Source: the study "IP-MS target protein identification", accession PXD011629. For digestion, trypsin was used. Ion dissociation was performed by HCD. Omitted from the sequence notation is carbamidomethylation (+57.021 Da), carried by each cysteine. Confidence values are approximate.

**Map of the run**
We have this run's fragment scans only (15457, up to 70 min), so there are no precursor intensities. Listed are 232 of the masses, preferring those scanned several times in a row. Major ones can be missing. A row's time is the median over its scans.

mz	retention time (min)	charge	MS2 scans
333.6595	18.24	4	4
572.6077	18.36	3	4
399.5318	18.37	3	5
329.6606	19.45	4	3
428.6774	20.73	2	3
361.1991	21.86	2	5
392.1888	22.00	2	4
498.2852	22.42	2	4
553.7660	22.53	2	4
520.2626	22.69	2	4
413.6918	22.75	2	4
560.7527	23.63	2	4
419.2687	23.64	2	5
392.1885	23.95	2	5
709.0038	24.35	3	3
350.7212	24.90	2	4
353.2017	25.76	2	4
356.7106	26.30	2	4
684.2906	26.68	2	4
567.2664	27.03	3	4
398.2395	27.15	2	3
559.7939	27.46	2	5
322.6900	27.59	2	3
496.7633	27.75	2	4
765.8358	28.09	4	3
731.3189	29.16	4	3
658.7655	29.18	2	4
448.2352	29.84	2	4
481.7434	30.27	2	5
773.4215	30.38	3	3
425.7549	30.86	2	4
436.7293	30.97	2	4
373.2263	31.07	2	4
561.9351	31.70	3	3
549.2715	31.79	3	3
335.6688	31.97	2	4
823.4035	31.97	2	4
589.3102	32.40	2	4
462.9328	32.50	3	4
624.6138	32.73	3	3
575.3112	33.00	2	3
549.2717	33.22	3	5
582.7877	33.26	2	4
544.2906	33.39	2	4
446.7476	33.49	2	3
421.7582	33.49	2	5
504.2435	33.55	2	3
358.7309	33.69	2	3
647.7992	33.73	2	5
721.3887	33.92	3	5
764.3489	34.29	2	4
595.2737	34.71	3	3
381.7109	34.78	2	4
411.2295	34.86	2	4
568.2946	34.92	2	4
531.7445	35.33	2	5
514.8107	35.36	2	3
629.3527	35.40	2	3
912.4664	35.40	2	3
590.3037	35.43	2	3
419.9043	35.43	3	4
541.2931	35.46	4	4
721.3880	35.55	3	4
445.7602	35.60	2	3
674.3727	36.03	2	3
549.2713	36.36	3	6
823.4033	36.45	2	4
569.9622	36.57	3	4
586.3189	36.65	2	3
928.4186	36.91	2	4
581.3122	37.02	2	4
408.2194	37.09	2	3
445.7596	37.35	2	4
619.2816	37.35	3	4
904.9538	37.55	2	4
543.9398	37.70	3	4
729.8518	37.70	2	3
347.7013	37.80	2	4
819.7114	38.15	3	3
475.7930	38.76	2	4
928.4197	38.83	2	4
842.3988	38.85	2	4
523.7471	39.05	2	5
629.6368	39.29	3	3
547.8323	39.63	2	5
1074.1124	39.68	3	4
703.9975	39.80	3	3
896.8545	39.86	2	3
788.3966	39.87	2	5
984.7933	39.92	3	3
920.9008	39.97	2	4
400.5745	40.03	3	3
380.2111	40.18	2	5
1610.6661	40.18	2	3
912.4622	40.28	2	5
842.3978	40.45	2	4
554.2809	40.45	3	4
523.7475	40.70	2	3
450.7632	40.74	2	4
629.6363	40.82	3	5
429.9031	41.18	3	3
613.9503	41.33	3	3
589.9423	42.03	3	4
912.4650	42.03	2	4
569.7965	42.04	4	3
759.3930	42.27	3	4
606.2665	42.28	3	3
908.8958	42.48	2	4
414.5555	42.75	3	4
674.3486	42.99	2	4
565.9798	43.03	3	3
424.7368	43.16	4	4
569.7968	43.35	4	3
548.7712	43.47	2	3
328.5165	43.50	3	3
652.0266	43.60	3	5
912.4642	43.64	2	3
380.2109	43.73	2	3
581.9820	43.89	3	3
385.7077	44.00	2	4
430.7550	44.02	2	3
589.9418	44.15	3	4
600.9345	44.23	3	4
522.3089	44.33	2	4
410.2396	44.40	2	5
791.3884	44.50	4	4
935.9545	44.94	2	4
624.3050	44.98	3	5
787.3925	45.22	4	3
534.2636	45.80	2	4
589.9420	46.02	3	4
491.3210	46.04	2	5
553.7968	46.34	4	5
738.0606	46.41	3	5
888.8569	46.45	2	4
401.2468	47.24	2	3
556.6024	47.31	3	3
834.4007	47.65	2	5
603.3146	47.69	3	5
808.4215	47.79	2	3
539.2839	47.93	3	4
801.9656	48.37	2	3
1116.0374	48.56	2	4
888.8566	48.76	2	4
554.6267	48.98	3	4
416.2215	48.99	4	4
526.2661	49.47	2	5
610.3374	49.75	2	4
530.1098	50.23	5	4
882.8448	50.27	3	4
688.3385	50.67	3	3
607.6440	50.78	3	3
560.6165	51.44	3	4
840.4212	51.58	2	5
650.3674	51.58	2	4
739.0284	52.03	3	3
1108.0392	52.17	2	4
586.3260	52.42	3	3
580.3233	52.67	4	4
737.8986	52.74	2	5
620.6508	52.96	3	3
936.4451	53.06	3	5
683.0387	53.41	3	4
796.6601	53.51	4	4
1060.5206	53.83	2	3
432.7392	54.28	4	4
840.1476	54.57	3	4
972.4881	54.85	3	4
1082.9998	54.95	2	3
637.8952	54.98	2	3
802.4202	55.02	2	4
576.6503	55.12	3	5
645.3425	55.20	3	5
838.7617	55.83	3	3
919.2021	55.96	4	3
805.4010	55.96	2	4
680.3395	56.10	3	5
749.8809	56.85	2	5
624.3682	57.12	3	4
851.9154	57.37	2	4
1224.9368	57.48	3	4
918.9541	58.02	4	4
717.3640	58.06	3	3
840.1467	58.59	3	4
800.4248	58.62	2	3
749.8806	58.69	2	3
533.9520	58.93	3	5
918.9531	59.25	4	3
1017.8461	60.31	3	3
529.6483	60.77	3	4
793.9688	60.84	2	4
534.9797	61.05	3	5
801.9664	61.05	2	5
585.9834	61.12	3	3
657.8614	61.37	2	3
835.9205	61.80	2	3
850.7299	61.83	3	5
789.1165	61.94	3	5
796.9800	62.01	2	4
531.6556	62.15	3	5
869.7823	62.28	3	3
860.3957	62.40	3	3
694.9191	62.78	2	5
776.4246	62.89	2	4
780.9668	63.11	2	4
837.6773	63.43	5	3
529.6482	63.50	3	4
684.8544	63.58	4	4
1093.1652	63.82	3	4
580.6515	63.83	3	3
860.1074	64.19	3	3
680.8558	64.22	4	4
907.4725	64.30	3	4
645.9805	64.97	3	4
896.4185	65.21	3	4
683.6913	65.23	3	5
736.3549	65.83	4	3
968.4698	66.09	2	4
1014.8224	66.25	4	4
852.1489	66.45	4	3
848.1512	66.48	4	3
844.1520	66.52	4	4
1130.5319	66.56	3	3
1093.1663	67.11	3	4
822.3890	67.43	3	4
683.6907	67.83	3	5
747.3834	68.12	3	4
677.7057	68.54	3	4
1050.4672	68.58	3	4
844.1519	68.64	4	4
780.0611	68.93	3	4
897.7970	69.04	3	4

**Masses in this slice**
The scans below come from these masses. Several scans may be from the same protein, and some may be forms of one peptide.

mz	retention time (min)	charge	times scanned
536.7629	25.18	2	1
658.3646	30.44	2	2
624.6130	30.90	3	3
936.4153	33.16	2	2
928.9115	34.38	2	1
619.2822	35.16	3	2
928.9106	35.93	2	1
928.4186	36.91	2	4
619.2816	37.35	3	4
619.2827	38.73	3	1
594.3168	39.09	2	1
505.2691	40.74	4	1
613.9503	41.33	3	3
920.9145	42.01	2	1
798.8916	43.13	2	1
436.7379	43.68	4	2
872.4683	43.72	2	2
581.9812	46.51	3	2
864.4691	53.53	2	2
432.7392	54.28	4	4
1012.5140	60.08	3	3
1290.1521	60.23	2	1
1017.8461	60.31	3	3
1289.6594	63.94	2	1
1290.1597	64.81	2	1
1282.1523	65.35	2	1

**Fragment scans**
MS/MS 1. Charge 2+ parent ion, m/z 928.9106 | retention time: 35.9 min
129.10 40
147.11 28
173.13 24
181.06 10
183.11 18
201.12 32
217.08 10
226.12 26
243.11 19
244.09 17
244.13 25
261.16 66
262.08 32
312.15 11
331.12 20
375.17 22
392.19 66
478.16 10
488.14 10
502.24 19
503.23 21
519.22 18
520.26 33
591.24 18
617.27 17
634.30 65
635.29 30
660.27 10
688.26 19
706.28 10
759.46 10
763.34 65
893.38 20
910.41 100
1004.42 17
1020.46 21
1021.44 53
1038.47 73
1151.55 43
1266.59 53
Annotation: y1-H2O at 129.10, y1 at 147.11, a2 at 173.13, b2-H2O at 183.11, b2 at 201.12, internal-SE at 217.08, internal-NQ at 243.11, internal-EN at 244.09, y2-NH3 at 244.13, y2 at 261.16, internal-NM(+15.99) at 262.08, b3-H2O at 312.15, internal-SEN at 331.12, y3-NH3 at 375.17, y3 at 392.19, internal-SENM(+15.99) at 478.16, y4-H2O at 502.24, y4-NH3 at 503.23, internal-QFEN at 519.22, y4 at 520.26, b5 at 591.24, y5-NH3 at 617.27, y5 at 634.30, b6-H2O at 688.26, b6 at 706.28, y6 at 763.34, y7-NH3 at 893.38, y7 at 910.41, y8-H2O at 1020.46, y8-NH3 at 1021.44, y8 at 1038.47, y9 at 1151.55, y10 at 1266.59
Top candidate: ISENM(+15.99)N(+0.98)LQFENQMNK 98%
Source protein: Cell division cycle and apoptosis regulator protein 1 (CCAR1, Q8IX12, Homo sapiens)

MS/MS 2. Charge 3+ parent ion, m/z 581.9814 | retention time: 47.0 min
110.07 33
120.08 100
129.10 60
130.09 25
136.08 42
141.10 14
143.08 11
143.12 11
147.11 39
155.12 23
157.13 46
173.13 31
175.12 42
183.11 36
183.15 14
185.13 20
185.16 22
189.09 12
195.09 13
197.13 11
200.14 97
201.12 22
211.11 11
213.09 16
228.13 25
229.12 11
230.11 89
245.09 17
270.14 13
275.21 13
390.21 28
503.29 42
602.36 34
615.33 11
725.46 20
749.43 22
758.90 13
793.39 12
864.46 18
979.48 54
Annotation: immonium H at 110.07, y1-H2O at 129.10, y1-NH3 at 130.09, y1 at 147.11, a2 at 200.14, b2-NH3 at 211.11, b2 at 228.13, y2 at 275.21, y10²⁺ at 615.33, y6 at 725.46, y13²⁺ at 758.90
Top candidate: NLSTVM(+15.99)DEIHTVLKK 90%
Source protein: Cell division cycle and apoptosis regulator protein 1 (CCAR1, Q8IX12, Homo sapiens)

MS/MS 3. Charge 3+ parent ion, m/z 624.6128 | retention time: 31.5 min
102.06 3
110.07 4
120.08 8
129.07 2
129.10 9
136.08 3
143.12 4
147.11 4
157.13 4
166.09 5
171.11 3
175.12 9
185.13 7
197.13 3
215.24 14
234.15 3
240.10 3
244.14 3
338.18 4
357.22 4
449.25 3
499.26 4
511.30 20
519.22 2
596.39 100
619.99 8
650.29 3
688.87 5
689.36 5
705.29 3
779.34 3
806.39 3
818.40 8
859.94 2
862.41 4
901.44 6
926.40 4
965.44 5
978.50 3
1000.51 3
Annotation: immonium E at 102.06, immonium F at 120.08, y1-H2O at 129.10, y1 at 147.11, y4-NH3 at 519.22, y5 at 650.29, b6 at 705.29, y6 at 779.34, y7-CH4SO at 862.41, y7 at 926.40
Top candidate: ISENM(+15.99)NLQFENQM(+15.99)NK 90%
Source protein: Cell division cycle and apoptosis regulator protein 1 (CCAR1, Q8IX12, Homo sapiens)

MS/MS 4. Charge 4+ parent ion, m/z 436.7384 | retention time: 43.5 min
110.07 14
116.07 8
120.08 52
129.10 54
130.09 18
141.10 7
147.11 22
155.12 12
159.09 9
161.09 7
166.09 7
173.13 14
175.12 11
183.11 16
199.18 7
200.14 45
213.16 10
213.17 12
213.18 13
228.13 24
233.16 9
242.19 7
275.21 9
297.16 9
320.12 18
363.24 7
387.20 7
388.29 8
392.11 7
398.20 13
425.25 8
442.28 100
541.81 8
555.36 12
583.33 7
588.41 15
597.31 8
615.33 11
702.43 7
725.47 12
Same neutral mass as scan 2, at another charge, but 3 min earlier. The peaks in common include scan 2's b2, y1, y2, y6 and y10²⁺.
Annotation: immonium H at 110.07, y1-H2O at 129.10, y1-NH3 at 130.09, y1 at 147.11, a2 at 200.14, b2 at 228.13, y2 at 275.21, b3-H2O at 297.16, y6²⁺ at 363.24, y3 at 388.29, internal-M(+15.99)DE at 392.11, b4-H2O at 398.20, y9²⁺ at 541.81, y10-CH4SO²⁺ at 583.33, y5 at 588.41, y10²⁺ at 615.33, y6 at 725.47
Top candidate: NLSTVM(+15.99)DEIHTVLKK 99%
Source protein: Cell division cycle and apoptosis regulator protein 1 (CCAR1, Q8IX12, Homo sapiens)

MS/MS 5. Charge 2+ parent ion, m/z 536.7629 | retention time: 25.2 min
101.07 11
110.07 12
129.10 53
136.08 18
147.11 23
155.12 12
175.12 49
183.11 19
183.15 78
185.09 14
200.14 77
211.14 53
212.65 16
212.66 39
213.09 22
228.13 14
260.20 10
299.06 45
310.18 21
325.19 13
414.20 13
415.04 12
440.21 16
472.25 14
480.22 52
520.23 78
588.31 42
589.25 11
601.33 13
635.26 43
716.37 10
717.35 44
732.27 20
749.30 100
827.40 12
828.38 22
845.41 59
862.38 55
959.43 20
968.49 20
Annotation: no assignments
Top candidate: unknown

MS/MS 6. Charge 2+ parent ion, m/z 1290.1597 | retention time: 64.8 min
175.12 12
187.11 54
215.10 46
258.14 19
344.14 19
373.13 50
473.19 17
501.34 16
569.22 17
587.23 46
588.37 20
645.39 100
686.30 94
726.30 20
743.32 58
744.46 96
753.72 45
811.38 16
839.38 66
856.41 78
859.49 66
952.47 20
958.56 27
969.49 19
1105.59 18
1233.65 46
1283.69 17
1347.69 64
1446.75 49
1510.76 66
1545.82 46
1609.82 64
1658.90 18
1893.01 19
Annotation: a2 at 187.11, b2 at 215.10, y2-NH3 at 258.14, b3 at 344.14, internal-EEN at 373.13, b4 at 473.19, y4 at 501.34, b5-H2O at 569.22, b5 at 587.23, y5 at 588.37, y6 at 645.39, b6 at 686.30, b7-NH3 at 726.30, b7 at 743.32, y7 at 744.46, b8-NH3 at 839.38, b8 at 856.41, y8 at 859.49, b9-NH3 at 952.47, y9 at 958.56, b9 at 969.49, y10 at 1105.59, y12 at 1233.65, y13-CH4SO at 1283.69, y13 at 1347.69, y14-CH4SO at 1446.75, y14 at 1510.76, y15-CH4SO at 1545.82, y15 at 1609.82, y16-CH4SO at 1658.90, y18 at 1893.01
Top candidate: DVEENVGLIVYNGAM(+15.99)VDVGSLLQK at M+1 99%
Source protein: Cell division cycle and apoptosis regulator protein 1 (CCAR1, Q8IX12, Homo sapiens)

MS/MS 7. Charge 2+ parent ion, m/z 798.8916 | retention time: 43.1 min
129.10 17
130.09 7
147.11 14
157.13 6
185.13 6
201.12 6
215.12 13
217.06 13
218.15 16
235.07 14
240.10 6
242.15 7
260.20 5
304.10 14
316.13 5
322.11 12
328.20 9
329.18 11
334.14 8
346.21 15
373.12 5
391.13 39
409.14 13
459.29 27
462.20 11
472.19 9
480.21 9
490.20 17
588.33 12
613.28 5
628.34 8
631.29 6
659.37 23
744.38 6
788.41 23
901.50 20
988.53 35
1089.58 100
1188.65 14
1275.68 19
Annotation: y1-H2O at 129.10, y1-NH3 at 130.09, y1 at 147.11, y2-NH3 at 201.12, internal-SM(+15.99)-H2O at 217.06, y2 at 218.15, internal-SM(+15.99) at 235.07, internal-LQ at 242.15, b3-H2O at 304.10, internal-M(+15.99)SV-H2O at 316.13, b3 at 322.11, y3-H2O at 328.20, y3-NH3 at 329.18, internal-M(+15.99)SV at 334.14, y3 at 346.21, b4-H2O at 391.13, b4 at 409.14, y4 at 459.29, b5-H2O at 490.20, y5 at 588.33, y6 at 659.37, y7 at 788.41, y8 at 901.50, y9 at 988.53, y10 at 1089.58, y11 at 1188.65, y12 at 1275.68
Top candidate: SSM(+15.99)SVTSLEAELQAK 99%
Source protein: Sideroflexin-1 (SFXN1, Q9H9B4, Homo sapiens)

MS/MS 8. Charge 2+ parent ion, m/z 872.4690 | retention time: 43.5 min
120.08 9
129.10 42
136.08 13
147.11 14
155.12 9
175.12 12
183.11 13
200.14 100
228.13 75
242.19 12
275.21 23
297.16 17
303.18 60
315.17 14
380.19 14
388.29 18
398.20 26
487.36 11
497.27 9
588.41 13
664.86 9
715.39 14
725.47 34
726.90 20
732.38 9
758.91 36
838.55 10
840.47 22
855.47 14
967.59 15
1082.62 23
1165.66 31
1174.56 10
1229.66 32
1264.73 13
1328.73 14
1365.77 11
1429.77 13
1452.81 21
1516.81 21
Same neutral mass as scan 4, in a different charge state and at about the same time. Shared peaks include scan 4's b2, y1, y2, y3, y5 and y6.
Annotation: y1-H2O at 129.10, y1 at 147.11, a2 at 200.14, b2 at 228.13, internal-LK at 242.19, y2 at 275.21, b3-H2O at 297.16, b3 at 315.17, internal-EIH at 380.19, y3 at 388.29, b4-H2O at 398.20, y4 at 487.36, b5-H2O at 497.27, y5 at 588.41, y11²⁺ at 664.86, y12²⁺ at 715.39, y6 at 725.47, y13-CH4SO²⁺ at 726.90, y13²⁺ at 758.91, y7 at 838.55, p-CH4SO²⁺ at 840.47, y8 at 967.59, y9 at 1082.62, y10-CH4SO at 1165.66, y10 at 1229.66, y11-CH4SO at 1264.73, y11 at 1328.73, y12-CH4SO at 1365.77, y12 at 1429.77, y13-CH4SO at 1452.81, y13 at 1516.81
Top candidate: NLSTVM(+15.99)DEIHTVLKK 99%
Source protein: Cell division cycle and apoptosis regulator protein 1 (CCAR1, Q8IX12, Homo sapiens)

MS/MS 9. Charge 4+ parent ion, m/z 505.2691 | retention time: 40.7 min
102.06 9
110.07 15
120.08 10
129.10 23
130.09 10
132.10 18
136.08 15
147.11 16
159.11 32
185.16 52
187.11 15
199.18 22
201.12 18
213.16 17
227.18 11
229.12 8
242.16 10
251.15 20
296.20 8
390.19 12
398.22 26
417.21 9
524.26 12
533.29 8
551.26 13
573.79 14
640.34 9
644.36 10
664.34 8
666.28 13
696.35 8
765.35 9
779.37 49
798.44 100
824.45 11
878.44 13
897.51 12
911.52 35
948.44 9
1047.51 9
Annotation: no assignments
Top candidate: no reliable match

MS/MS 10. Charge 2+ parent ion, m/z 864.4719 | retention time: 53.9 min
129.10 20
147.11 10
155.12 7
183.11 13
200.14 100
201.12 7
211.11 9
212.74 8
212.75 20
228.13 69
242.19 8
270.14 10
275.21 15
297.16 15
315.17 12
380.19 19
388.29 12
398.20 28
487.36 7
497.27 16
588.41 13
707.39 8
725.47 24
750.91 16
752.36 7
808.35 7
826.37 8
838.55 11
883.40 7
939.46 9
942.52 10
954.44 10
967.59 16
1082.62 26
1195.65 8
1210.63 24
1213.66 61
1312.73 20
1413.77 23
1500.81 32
Compared with scan 2, the neutral mass is about 15.99 Da lighter. Shared peaks include that scan's b2, y1, y2 and y6. Shifted by that mass, divided by the ion's charge: scan 2's y13²⁺ to 750.91.
Annotation: y1-H2O at 129.10, y1 at 147.11, internal-LS-H2O at 183.11, a2 at 200.14, internal-LS at 201.12, b2-NH3 at 211.11, b2 at 228.13, internal-LK at 242.19, y2 at 275.21, b3-H2O at 297.16, b3 at 315.17, internal-EIH at 380.19, y3 at 388.29, b4-H2O at 398.20, y4 at 487.36, b5-H2O at 497.27, y5 at 588.41, y12²⁺ at 707.39, y6 at 725.47, y13²⁺ at 750.91, y7 at 838.55, y8 at 967.59, y9 at 1082.62, y10-H2O at 1195.65, y10 at 1213.66, y11 at 1312.73, y12 at 1413.77, y13 at 1500.81
Top candidate: NLSTVMDEIHTVLKK 99%
Source protein: Cell division cycle and apoptosis regulator protein 1 (CCAR1, Q8IX12, Homo sapiens)

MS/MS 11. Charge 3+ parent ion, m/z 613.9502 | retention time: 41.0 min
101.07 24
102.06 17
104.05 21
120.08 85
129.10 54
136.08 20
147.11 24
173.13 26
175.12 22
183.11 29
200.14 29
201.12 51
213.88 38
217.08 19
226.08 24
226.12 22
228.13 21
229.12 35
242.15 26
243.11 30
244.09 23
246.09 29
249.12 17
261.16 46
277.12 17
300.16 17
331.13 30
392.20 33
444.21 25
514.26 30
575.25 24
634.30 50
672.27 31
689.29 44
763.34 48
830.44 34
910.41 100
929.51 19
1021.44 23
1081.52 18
Relative to scan 1, the neutral mass is about 16.98 Da lighter. Shared peaks include scan 1's b2, y1, y2, y3, y5, y6 and y7. Shifted by that mass: scan 1's b6 to 689.29.
Annotation: immonium Q at 101.07, immonium E at 102.06, immonium M at 104.05, immonium F at 120.08, y1-H2O at 129.10, y1 at 147.11, a2 at 173.13, b2-H2O at 183.11, internal-NL-CO at 200.14, b2 at 201.12, internal-SE at 217.08, internal-EN-H2O at 226.08, internal-NL at 228.13, internal-LQ at 242.15, internal-NQ at 243.11, internal-EN at 244.09, internal-NM at 246.09, internal-FE-CO at 249.12, y2 at 261.16, internal-FE at 277.12, internal-SEN at 331.13, y3 at 392.20, b4 at 444.21, b5 at 575.25, y5 at 634.30, b6-NH3 at 672.27, b6 at 689.29, y6 at 763.34, y7 at 910.41, y8-NH3 at 1021.44
Top candidate: ISENMNLQFENQMNK 99%
Source protein: Cell division cycle and apoptosis regulator protein 1 (CCAR1, Q8IX12, Homo sapiens)

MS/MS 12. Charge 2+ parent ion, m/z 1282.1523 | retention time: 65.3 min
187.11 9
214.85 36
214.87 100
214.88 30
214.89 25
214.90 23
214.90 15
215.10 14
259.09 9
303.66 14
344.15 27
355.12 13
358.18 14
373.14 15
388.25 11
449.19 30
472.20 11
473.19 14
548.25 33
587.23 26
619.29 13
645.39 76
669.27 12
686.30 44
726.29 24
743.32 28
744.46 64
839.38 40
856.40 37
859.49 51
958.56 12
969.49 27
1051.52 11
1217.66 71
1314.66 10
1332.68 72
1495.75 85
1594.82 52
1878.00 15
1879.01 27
Annotation: a2 at 187.11, b2 at 215.10, internal-EE at 259.09, b3 at 344.15, internal-EEN-H2O at 355.12, internal-EEN at 373.14, y3 at 388.25, internal-VEEN at 472.20, b4 at 473.19, b5 at 587.23, y6 at 645.39, b6-NH3 at 669.27, b6 at 686.30, b7-NH3 at 726.29, b7 at 743.32, y7 at 744.46, b8-NH3 at 839.38, b8 at 856.40, y8 at 859.49, y9 at 958.56, b9 at 969.49, b10-NH3 at 1051.52, y12 at 1217.66, y13 at 1332.68, y14 at 1495.75, y15 at 1594.82, y18 at 1878.00, y18 M+1 at 1879.01
Top candidate: DVEENVGLIVYN(+0.98)GAMVDVGSLLQK 99%
Source protein: Cell division cycle and apoptosis regulator protein 1 (CCAR1, Q8IX12, Homo sapiens)

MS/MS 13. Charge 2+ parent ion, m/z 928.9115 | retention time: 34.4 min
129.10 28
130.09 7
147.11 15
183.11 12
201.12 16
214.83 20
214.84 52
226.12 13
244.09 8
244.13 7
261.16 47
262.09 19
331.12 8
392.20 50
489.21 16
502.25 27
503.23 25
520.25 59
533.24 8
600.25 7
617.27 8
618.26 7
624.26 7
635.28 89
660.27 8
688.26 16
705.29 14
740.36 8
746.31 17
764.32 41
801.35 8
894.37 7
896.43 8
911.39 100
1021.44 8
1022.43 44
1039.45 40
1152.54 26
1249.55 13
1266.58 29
Same precursor as scan 1, but 2 min earlier. A modification may sit on another residue here, which would move the fragments between the two sites. Shared peaks include scan 1's b2, y1, y2, y3, y4 and y10.
Annotation: y1-H2O at 129.10, y1-NH3 at 130.09, y1 at 147.11, b2-H2O at 183.11, b2 at 201.12, internal-EN at 244.09, y2-NH3 at 244.13, y2 at 261.16, internal-NM(+15.99) at 262.09, internal-SEN at 331.12, y3 at 392.20, internal-NM(+15.99)NL at 489.21, y4-H2O at 502.25, y4-NH3 at 503.23, y4 at 520.25, y5-NH3 at 618.26, y5 at 635.28, b6-NH3 at 688.26, b6 at 705.29, y6-H2O at 746.31, y6 at 764.32, b7-NH3 at 801.35, y7-NH3 at 894.37, y7 at 911.39, y8-H2O at 1021.44, y8-NH3 at 1022.43, y8 at 1039.45, y9 at 1152.54, y10-NH3 at 1249.55, y10 at 1266.58
Top candidate: ISENM(+15.99)NLQFEN(+0.98)QMNK 98%
Source protein: Cell division cycle and apoptosis regulator protein 1 (CCAR1, Q8IX12, Homo sapiens)

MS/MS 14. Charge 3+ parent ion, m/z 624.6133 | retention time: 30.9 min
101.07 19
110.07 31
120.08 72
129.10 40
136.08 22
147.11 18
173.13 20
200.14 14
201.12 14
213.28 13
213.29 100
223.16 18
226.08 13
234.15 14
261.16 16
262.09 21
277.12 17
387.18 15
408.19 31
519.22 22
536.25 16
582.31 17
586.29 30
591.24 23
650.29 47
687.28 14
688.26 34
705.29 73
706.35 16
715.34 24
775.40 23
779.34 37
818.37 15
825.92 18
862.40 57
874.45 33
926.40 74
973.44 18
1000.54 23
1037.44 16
The same precursor as scan 3. The peaks in common include that scan's b6, y1, y5, y6 and y7.
Annotation: immonium Q at 101.07, immonium F at 120.08, y1-H2O at 129.10, y1 at 147.11, a2 at 173.13, b2 at 201.12, y2 at 261.16, internal-NM(+15.99) at 262.09, internal-FE at 277.12, y3 at 408.19, y4-NH3 at 519.22, y4 at 536.25, y5-CH4SO at 586.29, b5 at 591.24, y5 at 650.29, b6-H2O at 687.28, b6-NH3 at 688.26, b6 at 705.29, y6-CH4SO at 715.34, y6 at 779.34, b7 at 818.37, y7-CH4SO at 862.40, y7 at 926.40, y8-NH3 at 1037.44
Top candidate: ISENM(+15.99)NLQFENQM(+15.99)NK 99%
Source protein: Cell division cycle and apoptosis regulator protein 1 (CCAR1, Q8IX12, Homo sapiens)

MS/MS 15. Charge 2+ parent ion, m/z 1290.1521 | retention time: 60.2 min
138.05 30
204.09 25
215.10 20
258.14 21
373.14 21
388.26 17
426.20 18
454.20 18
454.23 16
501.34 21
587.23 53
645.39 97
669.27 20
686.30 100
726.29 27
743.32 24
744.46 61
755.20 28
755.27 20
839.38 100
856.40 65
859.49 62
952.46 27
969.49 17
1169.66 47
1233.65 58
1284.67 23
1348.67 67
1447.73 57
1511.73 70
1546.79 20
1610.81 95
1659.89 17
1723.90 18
Against scan 12, the neutral mass is about 16.00 Da heavier. The peaks in common include that scan's b6, b7, b8, b9, y3, y6, y7 and y8. Shifted by that mass: scan 12's y12 to 1233.65, y13 to 1348.67, y14 to 1511.73, y15 to 1610.81.
Annotation: b2 at 215.10, y2-NH3 at 258.14, internal-EEN at 373.14, y3 at 388.26, y4 at 501.34, b5 at 587.23, y6 at 645.39, b6-NH3 at 669.27, b6 at 686.30, b7-NH3 at 726.29, b7 at 743.32, y7 at 744.46, b8-NH3 at 839.38, b8 at 856.40, y8 at 859.49, b9-NH3 at 952.46, b9 at 969.49, y12-CH4SO at 1169.66, y12 at 1233.65, y13-CH4SO at 1284.67, y13 at 1348.67, y14-CH4SO at 1447.73, y14 at 1511.73, y15 at 1610.81, y16-CH4SO at 1659.89, y16 at 1723.90
Top candidate: DVEENVGLIVYN(+0.98)GAM(+15.99)VDVGSLLQK 99%
Source protein: Cell division cycle and apoptosis regulator protein 1 (CCAR1, Q8IX12, Homo sapiens)

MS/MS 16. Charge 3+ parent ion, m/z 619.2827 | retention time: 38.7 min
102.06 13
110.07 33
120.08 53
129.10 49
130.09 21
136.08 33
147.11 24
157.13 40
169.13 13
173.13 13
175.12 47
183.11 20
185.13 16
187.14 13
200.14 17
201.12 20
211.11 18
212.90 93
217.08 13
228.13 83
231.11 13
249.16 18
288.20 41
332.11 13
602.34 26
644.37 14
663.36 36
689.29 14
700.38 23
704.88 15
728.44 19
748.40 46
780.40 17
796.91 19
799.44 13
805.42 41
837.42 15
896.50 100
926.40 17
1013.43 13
Compared with scan 3, this peptide measures about 15.99 Da lighter. Recurring here: scan 3's y1 and y7. Moved by the same mass: that scan's b6 to 689.29.
Annotation: immonium E at 102.06, immonium F at 120.08, y1-H2O at 129.10, y1-NH3 at 130.09, y1 at 147.11, a2 at 173.13, b2-H2O at 183.11, b2 at 201.12, b6 at 689.29, y7 at 926.40
Top candidate: ISENMNLQFENQM(+15.99)NK 90%
Source protein: Cell division cycle and apoptosis regulator protein 1 (CCAR1, Q8IX12, Homo sapiens)

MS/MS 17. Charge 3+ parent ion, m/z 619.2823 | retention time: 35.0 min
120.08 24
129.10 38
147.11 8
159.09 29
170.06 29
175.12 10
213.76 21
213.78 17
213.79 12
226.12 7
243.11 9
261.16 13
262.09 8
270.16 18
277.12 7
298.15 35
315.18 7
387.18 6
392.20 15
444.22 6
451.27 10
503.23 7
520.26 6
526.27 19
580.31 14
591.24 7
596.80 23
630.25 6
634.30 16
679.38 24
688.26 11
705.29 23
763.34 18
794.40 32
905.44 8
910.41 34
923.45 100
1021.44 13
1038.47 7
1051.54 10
Against scan 3, the neutral mass is about 15.99 Da lighter. Recurring here: that scan's b6 and y1. Moved by the same mass: scan 3's y5 to 634.30, y6 to 763.34, y7 to 910.41.
Annotation: immonium F at 120.08, y1-H2O at 129.10, y1 at 147.11, y2 at 261.16, y3 at 392.20, y4-NH3 at 503.23, y4 at 520.26, b5 at 591.24, y5 at 634.30, b6-NH3 at 688.26, b6 at 705.29, y6 at 763.34, y7 at 910.41, y8-NH3 at 1021.44, y8 at 1038.47
Top candidate: ISENM(+15.99)NLQFENQMNK 99%
Source protein: Cell division cycle and apoptosis regulator protein 1 (CCAR1, Q8IX12, Homo sapiens)

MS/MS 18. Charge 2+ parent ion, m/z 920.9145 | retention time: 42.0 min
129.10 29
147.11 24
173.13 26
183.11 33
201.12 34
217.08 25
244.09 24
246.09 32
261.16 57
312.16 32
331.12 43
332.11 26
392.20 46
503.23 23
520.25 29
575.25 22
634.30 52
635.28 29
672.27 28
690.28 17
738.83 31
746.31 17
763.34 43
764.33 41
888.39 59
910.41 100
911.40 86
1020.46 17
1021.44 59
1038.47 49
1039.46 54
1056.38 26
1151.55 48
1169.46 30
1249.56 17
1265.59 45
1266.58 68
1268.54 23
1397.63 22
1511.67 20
Relative to scan 11, this peptide measures about 0.99 Da heavier. Shared peaks include scan 11's b2, b5, y1, y2, y3, y5, y6 and y7. Shifted by that mass: that scan's b6 to 690.28.
Annotation: y1-H2O at 129.10, y1 at 147.11, a2 at 173.13, b2-H2O at 183.11, b2 at 201.12, internal-SE at 217.08, internal-EN at 244.09, internal-NM at 246.09, y2 at 261.16, b3-H2O at 312.16, internal-SEN at 331.12, y3 at 392.20, y4-NH3 at 503.23, y4 at 520.25, b5 at 575.25, y5 at 634.30, b6-H2O at 672.27, b6 at 690.28, y6-NH3 at 746.31, y6 at 763.34, y7 at 910.41, y8-H2O at 1020.46, y8-NH3 at 1021.44, y8 at 1038.47, y9 at 1151.55, y10-NH3 at 1249.56, y10 at 1266.58, y11 at 1397.63, y12 at 1511.67
Top candidate: ISENMN(+0.98)LQFENQMNK 98%
Source protein: Cell division cycle and apoptosis regulator protein 1 (CCAR1, Q8IX12, Homo sapiens)

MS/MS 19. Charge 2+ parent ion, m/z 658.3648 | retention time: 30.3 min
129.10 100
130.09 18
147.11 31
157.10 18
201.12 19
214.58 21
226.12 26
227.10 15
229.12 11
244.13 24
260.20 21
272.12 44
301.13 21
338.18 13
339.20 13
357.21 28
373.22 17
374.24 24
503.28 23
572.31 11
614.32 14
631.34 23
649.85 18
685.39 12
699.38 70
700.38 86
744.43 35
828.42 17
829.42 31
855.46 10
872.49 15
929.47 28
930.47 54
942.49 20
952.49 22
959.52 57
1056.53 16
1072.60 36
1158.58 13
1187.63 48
Annotation: y1-H2O at 129.10, y1-NH3 at 130.09, y1 at 147.11, internal-LS at 201.12, b2-H2O at 226.12, b2-NH3 at 227.10, internal-DL at 229.12, b2 at 244.13, y2 at 260.20, b3-H2O at 339.20, b3 at 357.21, y3 at 374.24, y4 at 503.28, b5 at 572.31, y5-NH3 at 614.32, y5 at 631.34, p-NH3²⁺ at 649.85, b6 at 685.39, y6 at 744.43, y7-NH3 at 855.46, y7 at 872.49, b8 at 942.49, y8 at 959.52, b9 at 1056.53, y9 at 1072.60, y10 at 1187.63
Top candidate: KDLSQLQENLK 99%
Source protein: Cell division cycle and apoptosis regulator protein 1 (CCAR1, Q8IX12, Homo sapiens)
Further peaks fit a co-eluting peptide: GVDLTEPTQPTR, charge 2, m/z 657.34; its peaks: b2 at 157.10, b3 at 272.12, y3 at 373.22, y6 at 699.38, y7 at 828.42, y8 at 929.47

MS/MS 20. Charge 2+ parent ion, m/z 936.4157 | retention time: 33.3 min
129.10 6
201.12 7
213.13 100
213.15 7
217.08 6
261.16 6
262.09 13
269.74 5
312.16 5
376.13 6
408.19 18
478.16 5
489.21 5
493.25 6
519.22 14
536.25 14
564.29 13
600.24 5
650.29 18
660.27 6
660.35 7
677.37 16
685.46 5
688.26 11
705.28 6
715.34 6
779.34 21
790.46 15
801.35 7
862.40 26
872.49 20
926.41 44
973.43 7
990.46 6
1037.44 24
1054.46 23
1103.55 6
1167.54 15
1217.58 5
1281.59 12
Same neutral mass as scan 3, at another charge, but 2 min later. The peaks in common include scan 3's b6, y5, y6 and y7.
Annotation: y1-H2O at 129.10, b2 at 201.12, internal-SE at 217.08, y2 at 261.16, internal-NM(+15.99) at 262.09, b3-H2O at 312.16, internal-NM(+15.99)N at 376.13, y3 at 408.19, internal-SENM(+15.99) at 478.16, internal-NM(+15.99)NL at 489.21, y4-NH3 at 519.22, y4 at 536.25, y5 at 650.29, b6-NH3 at 688.26, b6 at 705.28, y6-CH4SO at 715.34, y6 at 779.34, b7-NH3 at 801.35, y7-CH4SO at 862.40, y7 at 926.41, y8-CH4SO at 990.46, y8-NH3 at 1037.44, y8 at 1054.46, y9-CH4SO at 1103.55, y9 at 1167.54, y10-CH4SO at 1217.58, y10 at 1281.59
Top candidate: ISENM(+15.99)NLQFENQM(+15.99)NK 99%
Source protein: Cell division cycle and apoptosis regulator protein 1 (CCAR1, Q8IX12, Homo sapiens)

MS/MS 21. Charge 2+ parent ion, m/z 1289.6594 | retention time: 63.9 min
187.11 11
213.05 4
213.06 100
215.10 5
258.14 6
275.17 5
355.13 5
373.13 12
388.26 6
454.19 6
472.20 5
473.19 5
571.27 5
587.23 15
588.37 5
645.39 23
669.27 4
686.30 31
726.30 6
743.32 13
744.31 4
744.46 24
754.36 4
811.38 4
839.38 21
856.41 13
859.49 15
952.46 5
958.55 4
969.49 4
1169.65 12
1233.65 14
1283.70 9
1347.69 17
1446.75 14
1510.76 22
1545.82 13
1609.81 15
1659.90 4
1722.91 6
Compared with scan 15, the neutral mass is about 0.99 Da lighter. Shared peaks include scan 15's b7, b8, b9, y3, y6, y7, y8 and y12. Shifted by that mass: scan 15's y13 to 1347.69, y14 to 1510.76, y15 to 1609.81, y16 to 1722.91.
Annotation: a2 at 187.11, b2 at 215.10, y2-NH3 at 258.14, y2 at 275.17, internal-EEN-H2O at 355.13, internal-EEN at 373.13, y3 at 388.26, internal-VEEN at 472.20, b4 at 473.19, b5 at 587.23, y5 at 588.37, y6 at 645.39, b6-NH3 at 669.27, b6 at 686.30, b7-NH3 at 726.30, b7 at 743.32, y7 at 744.46, b8-NH3 at 839.38, b8 at 856.41, y8 at 859.49, b9-NH3 at 952.46, y9 at 958.55, b9 at 969.49, y12-CH4SO at 1169.65, y12 at 1233.65, y13-CH4SO at 1283.70, y13 at 1347.69, y14-CH4SO at 1446.75, y14 at 1510.76, y15-CH4SO at 1545.82, y15 at 1609.81, y16 at 1722.91
Top candidate: DVEENVGLIVYNGAM(+15.99)VDVGSLLQK 99%
Source protein: Cell division cycle and apoptosis regulator protein 1 (CCAR1, Q8IX12, Homo sapiens)

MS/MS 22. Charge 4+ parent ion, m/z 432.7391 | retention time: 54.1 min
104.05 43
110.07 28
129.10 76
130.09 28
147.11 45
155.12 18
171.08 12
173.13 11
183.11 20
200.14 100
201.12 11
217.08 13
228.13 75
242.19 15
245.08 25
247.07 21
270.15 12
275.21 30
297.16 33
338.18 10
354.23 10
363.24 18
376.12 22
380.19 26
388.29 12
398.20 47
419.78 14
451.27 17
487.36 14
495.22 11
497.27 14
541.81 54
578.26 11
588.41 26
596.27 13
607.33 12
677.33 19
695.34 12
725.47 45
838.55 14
The same neutral mass as scan 10, at another charge and at about the same time. Shared peaks include scan 10's b2, y1, y2, y3, y4, y5, y6 and y7.
Annotation: immonium M at 104.05, immonium H at 110.07, y1-H2O at 129.10, y1-NH3 at 130.09, y1 at 147.11, internal-LS-CO at 173.13, internal-LS-H2O at 183.11, a2 at 200.14, internal-LS at 201.12, internal-DE-CO at 217.08, b2 at 228.13, internal-LK at 242.19, internal-DE at 245.08, internal-MD at 247.07, y2 at 275.21, b3-H2O at 297.16, internal-HTV at 338.18, y6-H2O²⁺ at 354.23, y6²⁺ at 363.24, internal-MDE at 376.12, internal-EIH at 380.19, y3 at 388.29, b4-H2O at 398.20, y7²⁺ at 419.78, internal-IHTV at 451.27, y4 at 487.36, internal-DEIH at 495.22, b5-H2O at 497.27, y9²⁺ at 541.81, y5 at 588.41, y10²⁺ at 607.33, y6 at 725.47, y7 at 838.55
Top candidate: NLSTVMDEIHTVLKK 99%
Source protein: Cell division cycle and apoptosis regulator protein 1 (CCAR1, Q8IX12, Homo sapiens)

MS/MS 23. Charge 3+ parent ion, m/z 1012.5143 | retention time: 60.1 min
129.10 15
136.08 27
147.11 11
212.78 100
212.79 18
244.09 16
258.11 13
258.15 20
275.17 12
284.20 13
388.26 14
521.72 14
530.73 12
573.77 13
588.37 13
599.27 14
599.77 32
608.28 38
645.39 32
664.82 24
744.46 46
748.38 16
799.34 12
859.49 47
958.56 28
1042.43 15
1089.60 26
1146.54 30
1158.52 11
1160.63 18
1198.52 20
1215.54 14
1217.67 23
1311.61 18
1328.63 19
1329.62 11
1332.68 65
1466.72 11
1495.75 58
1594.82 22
Compared with scan 12, the neutral mass is about 472.23 Da heavier. The peaks in common include scan 12's y6, y7, y8, y9, y12, y13, y14 and y15. Shifted by that mass: scan 12's b6 to 1158.52 (b10 here), b7 to 1215.54 (b11 here), b8 to 1328.63 (b12 here).
Annotation: y1-H2O at 129.10, immonium Y at 136.08, y1 at 147.11, internal-EN at 244.09, b2 at 258.11, y2-NH3 at 258.15, y2 at 275.17, internal-GLI at 284.20, y3 at 388.26, b9-NH3²⁺ at 521.72, y5 at 588.37, b11-H2O²⁺ at 599.27, b11-NH3²⁺ at 599.77, b11²⁺ at 608.28, y6 at 645.39, b12²⁺ at 664.82, y7 at 744.46, y14²⁺ at 748.38, b7-NH3 at 799.34, y8 at 859.49, y9 at 958.56, b9-NH3 at 1042.43, y10 at 1089.60, b21²⁺ at 1146.54, b10 at 1158.52, y11 at 1160.63, b11-NH3 at 1198.52, b11 at 1215.54, y12 at 1217.67, b12-NH3 at 1311.61, b12 at 1328.63, y13 at 1332.68, y14 at 1495.75, y15 at 1594.82
Top candidate: QESKDVEENVGLIVYN(+0.98)GAMVDVGSLLQK 99%
Source protein: Cell division cycle and apoptosis regulator protein 1 (CCAR1, Q8IX12, Homo sapiens)

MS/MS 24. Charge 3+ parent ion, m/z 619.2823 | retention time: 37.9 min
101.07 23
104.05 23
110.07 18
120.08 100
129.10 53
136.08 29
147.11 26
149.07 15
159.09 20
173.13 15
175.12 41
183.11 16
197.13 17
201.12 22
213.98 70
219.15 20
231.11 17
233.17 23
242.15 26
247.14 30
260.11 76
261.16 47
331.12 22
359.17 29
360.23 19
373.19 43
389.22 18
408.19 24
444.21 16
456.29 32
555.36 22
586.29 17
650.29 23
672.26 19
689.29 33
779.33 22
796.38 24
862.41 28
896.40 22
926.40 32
Same precursor as scan 16. Recurring here: that scan's b2, b6, y1 and y7.
Annotation: immonium Q at 101.07, immonium M at 104.05, immonium F at 120.08, y1-H2O at 129.10, y1 at 147.11, a2 at 173.13, b2-H2O at 183.11, b2 at 201.12, y2 at 261.16, internal-SEN at 331.12, internal-MNL at 359.17, internal-LQF at 389.22, y3 at 408.19, b4 at 444.21, y5-CH4SO at 586.29, y5 at 650.29, b6-NH3 at 672.26, b6 at 689.29, y6 at 779.33, y7-CH4SO at 862.41, y7 at 926.40
Top candidate: ISENMNLQFENQM(+15.99)NK 99%
Source protein: Cell division cycle and apoptosis regulator protein 1 (CCAR1, Q8IX12, Homo sapiens)

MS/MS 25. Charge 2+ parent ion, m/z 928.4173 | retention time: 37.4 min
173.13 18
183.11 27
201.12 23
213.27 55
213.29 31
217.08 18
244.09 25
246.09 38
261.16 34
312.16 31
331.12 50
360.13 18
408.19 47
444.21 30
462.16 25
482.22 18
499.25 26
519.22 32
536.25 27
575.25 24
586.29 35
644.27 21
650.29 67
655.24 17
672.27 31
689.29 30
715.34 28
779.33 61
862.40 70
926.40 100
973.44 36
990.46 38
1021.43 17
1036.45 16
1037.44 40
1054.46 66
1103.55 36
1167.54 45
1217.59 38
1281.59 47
The same neutral mass as scan 24, in a different charge state and at about the same time. Recurring here: that scan's b2, b4, b6, y2, y3, y5, y6 and y7.
Annotation: a2 at 173.13, b2-H2O at 183.11, b2 at 201.12, internal-SE at 217.08, internal-EN at 244.09, internal-NM at 246.09, y2 at 261.16, b3-H2O at 312.16, internal-SEN at 331.12, internal-NMN at 360.13, y3 at 408.19, b4 at 444.21, internal-SENM at 462.16, y4-NH3 at 519.22, y4 at 536.25, b5 at 575.25, y5-CH4SO at 586.29, y5 at 650.29, b6-NH3 at 672.27, b6 at 689.29, y6-CH4SO at 715.34, y6 at 779.33, y7-CH4SO at 862.40, y7 at 926.40, y8-CH4SO at 990.46, y8-H2O at 1036.45, y8-NH3 at 1037.44, y8 at 1054.46, y9-CH4SO at 1103.55, y9 at 1167.54, y10-CH4SO at 1217.59, y10 at 1281.59
Top candidate: ISENMNLQFENQM(+15.99)NK 99%
Source protein: Cell division cycle and apoptosis regulator protein 1 (CCAR1, Q8IX12, Homo sapiens)

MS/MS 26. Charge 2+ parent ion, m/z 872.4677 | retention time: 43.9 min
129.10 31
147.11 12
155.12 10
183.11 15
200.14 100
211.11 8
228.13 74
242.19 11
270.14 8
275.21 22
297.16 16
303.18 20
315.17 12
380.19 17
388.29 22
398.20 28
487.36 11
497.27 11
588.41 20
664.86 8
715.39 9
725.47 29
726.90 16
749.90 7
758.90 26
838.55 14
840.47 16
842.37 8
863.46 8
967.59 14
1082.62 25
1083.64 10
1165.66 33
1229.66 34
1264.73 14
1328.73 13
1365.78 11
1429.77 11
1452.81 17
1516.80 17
Same neutral mass as scan 2, at another charge, but 3 min earlier. Shared peaks include that scan's b2, y1, y2, y6 and y13²⁺.
Annotation: y1-H2O at 129.10, y1 at 147.11, a2 at 200.14, b2-NH3 at 211.11, b2 at 228.13, internal-LK at 242.19, y2 at 275.21, b3-H2O at 297.16, b3 at 315.17, internal-EIH at 380.19, y3 at 388.29, b4-H2O at 398.20, y4 at 487.36, b5-H2O at 497.27, y5 at 588.41, y11²⁺ at 664.86, y12²⁺ at 715.39, y6 at 725.47, y13-CH4SO²⁺ at 726.90, y13-H2O²⁺ at 749.90, y13²⁺ at 758.90, y7 at 838.55, p-CH4SO²⁺ at 840.47, p-H2O²⁺ at 863.46, y8 at 967.59, y9 at 1082.62, y10-CH4SO at 1165.66, y10 at 1229.66, y11-CH4SO at 1264.73, y11 at 1328.73, y12-CH4SO at 1365.78, y12 at 1429.77, y13-CH4SO at 1452.81, y13 at 1516.80
Top candidate: NLSTVM(+15.99)DEIHTVLKK 99%
Source protein: Cell division cycle and apoptosis regulator protein 1 (CCAR1, Q8IX12, Homo sapiens)

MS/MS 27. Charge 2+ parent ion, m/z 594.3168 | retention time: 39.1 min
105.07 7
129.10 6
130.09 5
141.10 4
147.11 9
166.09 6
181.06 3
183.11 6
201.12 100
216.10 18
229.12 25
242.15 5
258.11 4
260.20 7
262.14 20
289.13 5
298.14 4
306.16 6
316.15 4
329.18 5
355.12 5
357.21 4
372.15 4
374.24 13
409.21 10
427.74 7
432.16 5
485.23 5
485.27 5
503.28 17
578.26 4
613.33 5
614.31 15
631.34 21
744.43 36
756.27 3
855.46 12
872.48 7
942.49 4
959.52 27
Compared with scan 19, this peptide measures about 128.10 Da lighter. Recurring here: scan 19's y1, y2, y3, y4, y5, y6, y7 and y8. Shifted by that mass: that scan's b3 to 229.12 (b2 here).
Annotation: y1-H2O at 129.10, y1-NH3 at 130.09, y1 at 147.11, a2 at 201.12, internal-SQ at 216.10, b2 at 229.12, internal-QL at 242.15, internal-QE at 258.11, y2 at 260.20, b3-H2O at 298.14, b3 at 316.15, internal-LSQ at 329.18, y3-NH3 at 357.21, internal-QEN at 372.15, y3 at 374.24, y7-H2O²⁺ at 427.74, internal-LQEN at 485.23, y4-H2O at 485.27, y4 at 503.28, y5-H2O at 613.33, y5-NH3 at 614.31, y5 at 631.34, y6 at 744.43, y7-NH3 at 855.46, y7 at 872.48, y8-NH3 at 942.49, y8 at 959.52
Top candidate: DLSQLQENLK 99%
Source protein: Cell division cycle and apoptosis regulator protein 1 (CCAR1, Q8IX12, Homo sapiens)

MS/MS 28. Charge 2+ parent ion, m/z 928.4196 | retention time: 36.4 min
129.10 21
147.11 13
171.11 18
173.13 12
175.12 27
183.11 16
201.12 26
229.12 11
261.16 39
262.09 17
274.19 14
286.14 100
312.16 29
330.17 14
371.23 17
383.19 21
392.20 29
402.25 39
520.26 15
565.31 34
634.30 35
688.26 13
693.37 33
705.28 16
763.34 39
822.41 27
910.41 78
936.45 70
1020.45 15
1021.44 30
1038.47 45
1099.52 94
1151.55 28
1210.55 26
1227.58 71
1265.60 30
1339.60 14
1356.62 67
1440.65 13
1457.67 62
The same neutral mass as scan 17, in a different charge state. Recurring here: that scan's y1, y2, y3, y4, y5, y6, y7 and y8.
Annotation: y1-H2O at 129.10, y1 at 147.11, a2 at 173.13, b2-H2O at 183.11, b2 at 201.12, y2 at 261.16, b3-H2O at 312.16, b3 at 330.17, y3 at 392.20, y4 at 520.26, y5 at 634.30, b6-NH3 at 688.26, b6 at 705.28, y6 at 763.34, y7 at 910.41, y8-H2O at 1020.45, y8-NH3 at 1021.44, y8 at 1038.47, y9 at 1151.55, y10 at 1265.60
Top candidate: ISENM(+15.99)NLQFENQMNK 99%
Source protein: Cell division cycle and apoptosis regulator protein 1 (CCAR1, Q8IX12, Homo sapiens)
Further peaks fit a co-eluting peptide: VADLTEQYNEQYGAVR, charge 2, m/z 928.44; its peaks: b2 at 171.11, y1 at 175.12, y2 at 274.19, b3 at 286.14, y4 at 402.25, y5 at 565.31, y6 at 693.37, y7 at 822.41, y8 at 936.45, y9 at 1099.52, y10 at 1227.58, y11 at 1356.62, y12 at 1457.67

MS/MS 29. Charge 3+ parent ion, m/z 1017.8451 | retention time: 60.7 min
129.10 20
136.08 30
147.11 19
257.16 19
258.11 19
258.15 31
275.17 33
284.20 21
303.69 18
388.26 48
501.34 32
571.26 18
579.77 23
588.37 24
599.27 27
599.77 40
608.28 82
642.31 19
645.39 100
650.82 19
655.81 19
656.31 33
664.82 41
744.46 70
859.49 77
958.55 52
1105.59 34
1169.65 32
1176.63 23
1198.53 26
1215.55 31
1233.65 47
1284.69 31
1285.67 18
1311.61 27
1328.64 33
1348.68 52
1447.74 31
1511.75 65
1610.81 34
Against scan 23, the neutral mass is about 15.99 Da heavier. Shared peaks include that scan's y1, y2, y3, y5, y6, y7, y8 and y9. Moved by the same mass: that scan's y10 to 1105.59, y11 to 1176.63, y12 to 1233.65, y13 to 1348.68, y14 to 1511.75.
Annotation: y1-H2O at 129.10, immonium Y at 136.08, y1 at 147.11, y2-H2O at 257.16, b2 at 258.11, y2-NH3 at 258.15, y2 at 275.17, internal-GLI at 284.20, y3 at 388.26, y4 at 501.34, b10-NH3²⁺ at 571.26, b10²⁺ at 579.77, y5 at 588.37, b11-H2O²⁺ at 599.27, b11-NH3²⁺ at 599.77, b11²⁺ at 608.28, y6 at 645.39, b12-H2O²⁺ at 655.81, b12-NH3²⁺ at 656.31, b12²⁺ at 664.82, y7 at 744.46, y8 at 859.49, y9 at 958.55, y10 at 1105.59, y12-CH4SO at 1169.65, y11 at 1176.63, b11-NH3 at 1198.53, b11 at 1215.55, y12 at 1233.65, b12-NH3 at 1311.61, b12 at 1328.64, y13 at 1348.68, y14-CH4SO at 1447.74, y14 at 1511.75, y15 at 1610.81
Top candidate: QESKDVEENVGLIVYN(+0.98)GAM(+15.99)VDVGSLLQK 99%
Source protein: Cell division cycle and apoptosis regulator protein 1 (CCAR1, Q8IX12, Homo sapiens)

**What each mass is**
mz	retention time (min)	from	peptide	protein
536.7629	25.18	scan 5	unknown	-
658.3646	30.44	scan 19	KDLSQLQENLK	CCAR1
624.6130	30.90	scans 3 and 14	ISENM(+15.99)NLQFENQM(+15.99)NK	CCAR1
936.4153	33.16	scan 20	ISENM(+15.99)NLQFENQM(+15.99)NK	CCAR1
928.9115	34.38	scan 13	ISENM(+15.99)NLQFEN(+0.98)QMNK	CCAR1
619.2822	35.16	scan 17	ISENM(+15.99)NLQFENQMNK	CCAR1
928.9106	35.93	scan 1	ISENM(+15.99)N(+0.98)LQFENQMNK	CCAR1
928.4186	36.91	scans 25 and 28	ISENMNLQFENQM(+15.99)NK	CCAR1
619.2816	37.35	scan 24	ISENMNLQFENQM(+15.99)NK	CCAR1
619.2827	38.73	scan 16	ISENMNLQFENQM(+15.99)NK	CCAR1
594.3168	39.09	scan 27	DLSQLQENLK	CCAR1
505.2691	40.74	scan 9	unknown	-
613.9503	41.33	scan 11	ISENMNLQFENQMNK	CCAR1
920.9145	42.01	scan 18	ISENMN(+0.98)LQFENQMNK	CCAR1
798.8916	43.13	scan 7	SSM(+15.99)SVTSLEAELQAK	SFXN1
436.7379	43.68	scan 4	NLSTVM(+15.99)DEIHTVLKK	CCAR1
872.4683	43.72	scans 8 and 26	NLSTVM(+15.99)DEIHTVLKK	CCAR1
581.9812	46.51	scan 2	NLSTVM(+15.99)DEIHTVLKK	CCAR1
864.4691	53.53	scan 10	NLSTVMDEIHTVLKK	CCAR1
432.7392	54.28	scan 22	NLSTVMDEIHTVLKK	CCAR1
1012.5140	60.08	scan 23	QESKDVEENVGLIVYN(+0.98)GAMVDVGSLLQK	CCAR1
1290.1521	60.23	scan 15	DVEENVGLIVYN(+0.98)GAM(+15.99)VDVGSLLQK	CCAR1
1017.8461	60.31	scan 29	QESKDVEENVGLIVYN(+0.98)GAM(+15.99)VDVGSLLQK	CCAR1
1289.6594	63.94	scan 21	DVEENVGLIVYNGAM(+15.99)VDVGSLLQK	CCAR1
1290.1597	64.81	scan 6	DVEENVGLIVYNGAM(+15.99)VDVGSLLQK at M+1	CCAR1
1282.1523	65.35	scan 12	DVEENVGLIVYN(+0.98)GAMVDVGSLLQK	CCAR1

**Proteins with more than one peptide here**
- Scans 1, 2, 3, 4, 6, 8, 10, 11, 12, 13, 14, 15, 16, 17, 18, 19, 20, 21, 22, 23, 24, 25, 26, 27, 28 and 29: 6 peptides of Cell division cycle and apoptosis regulator protein 1 (CCAR1, Q8IX12, Homo sapiens). These scans cover residues 1013-1040, 1088-1113 and 1117-1131 of its 1150 residues.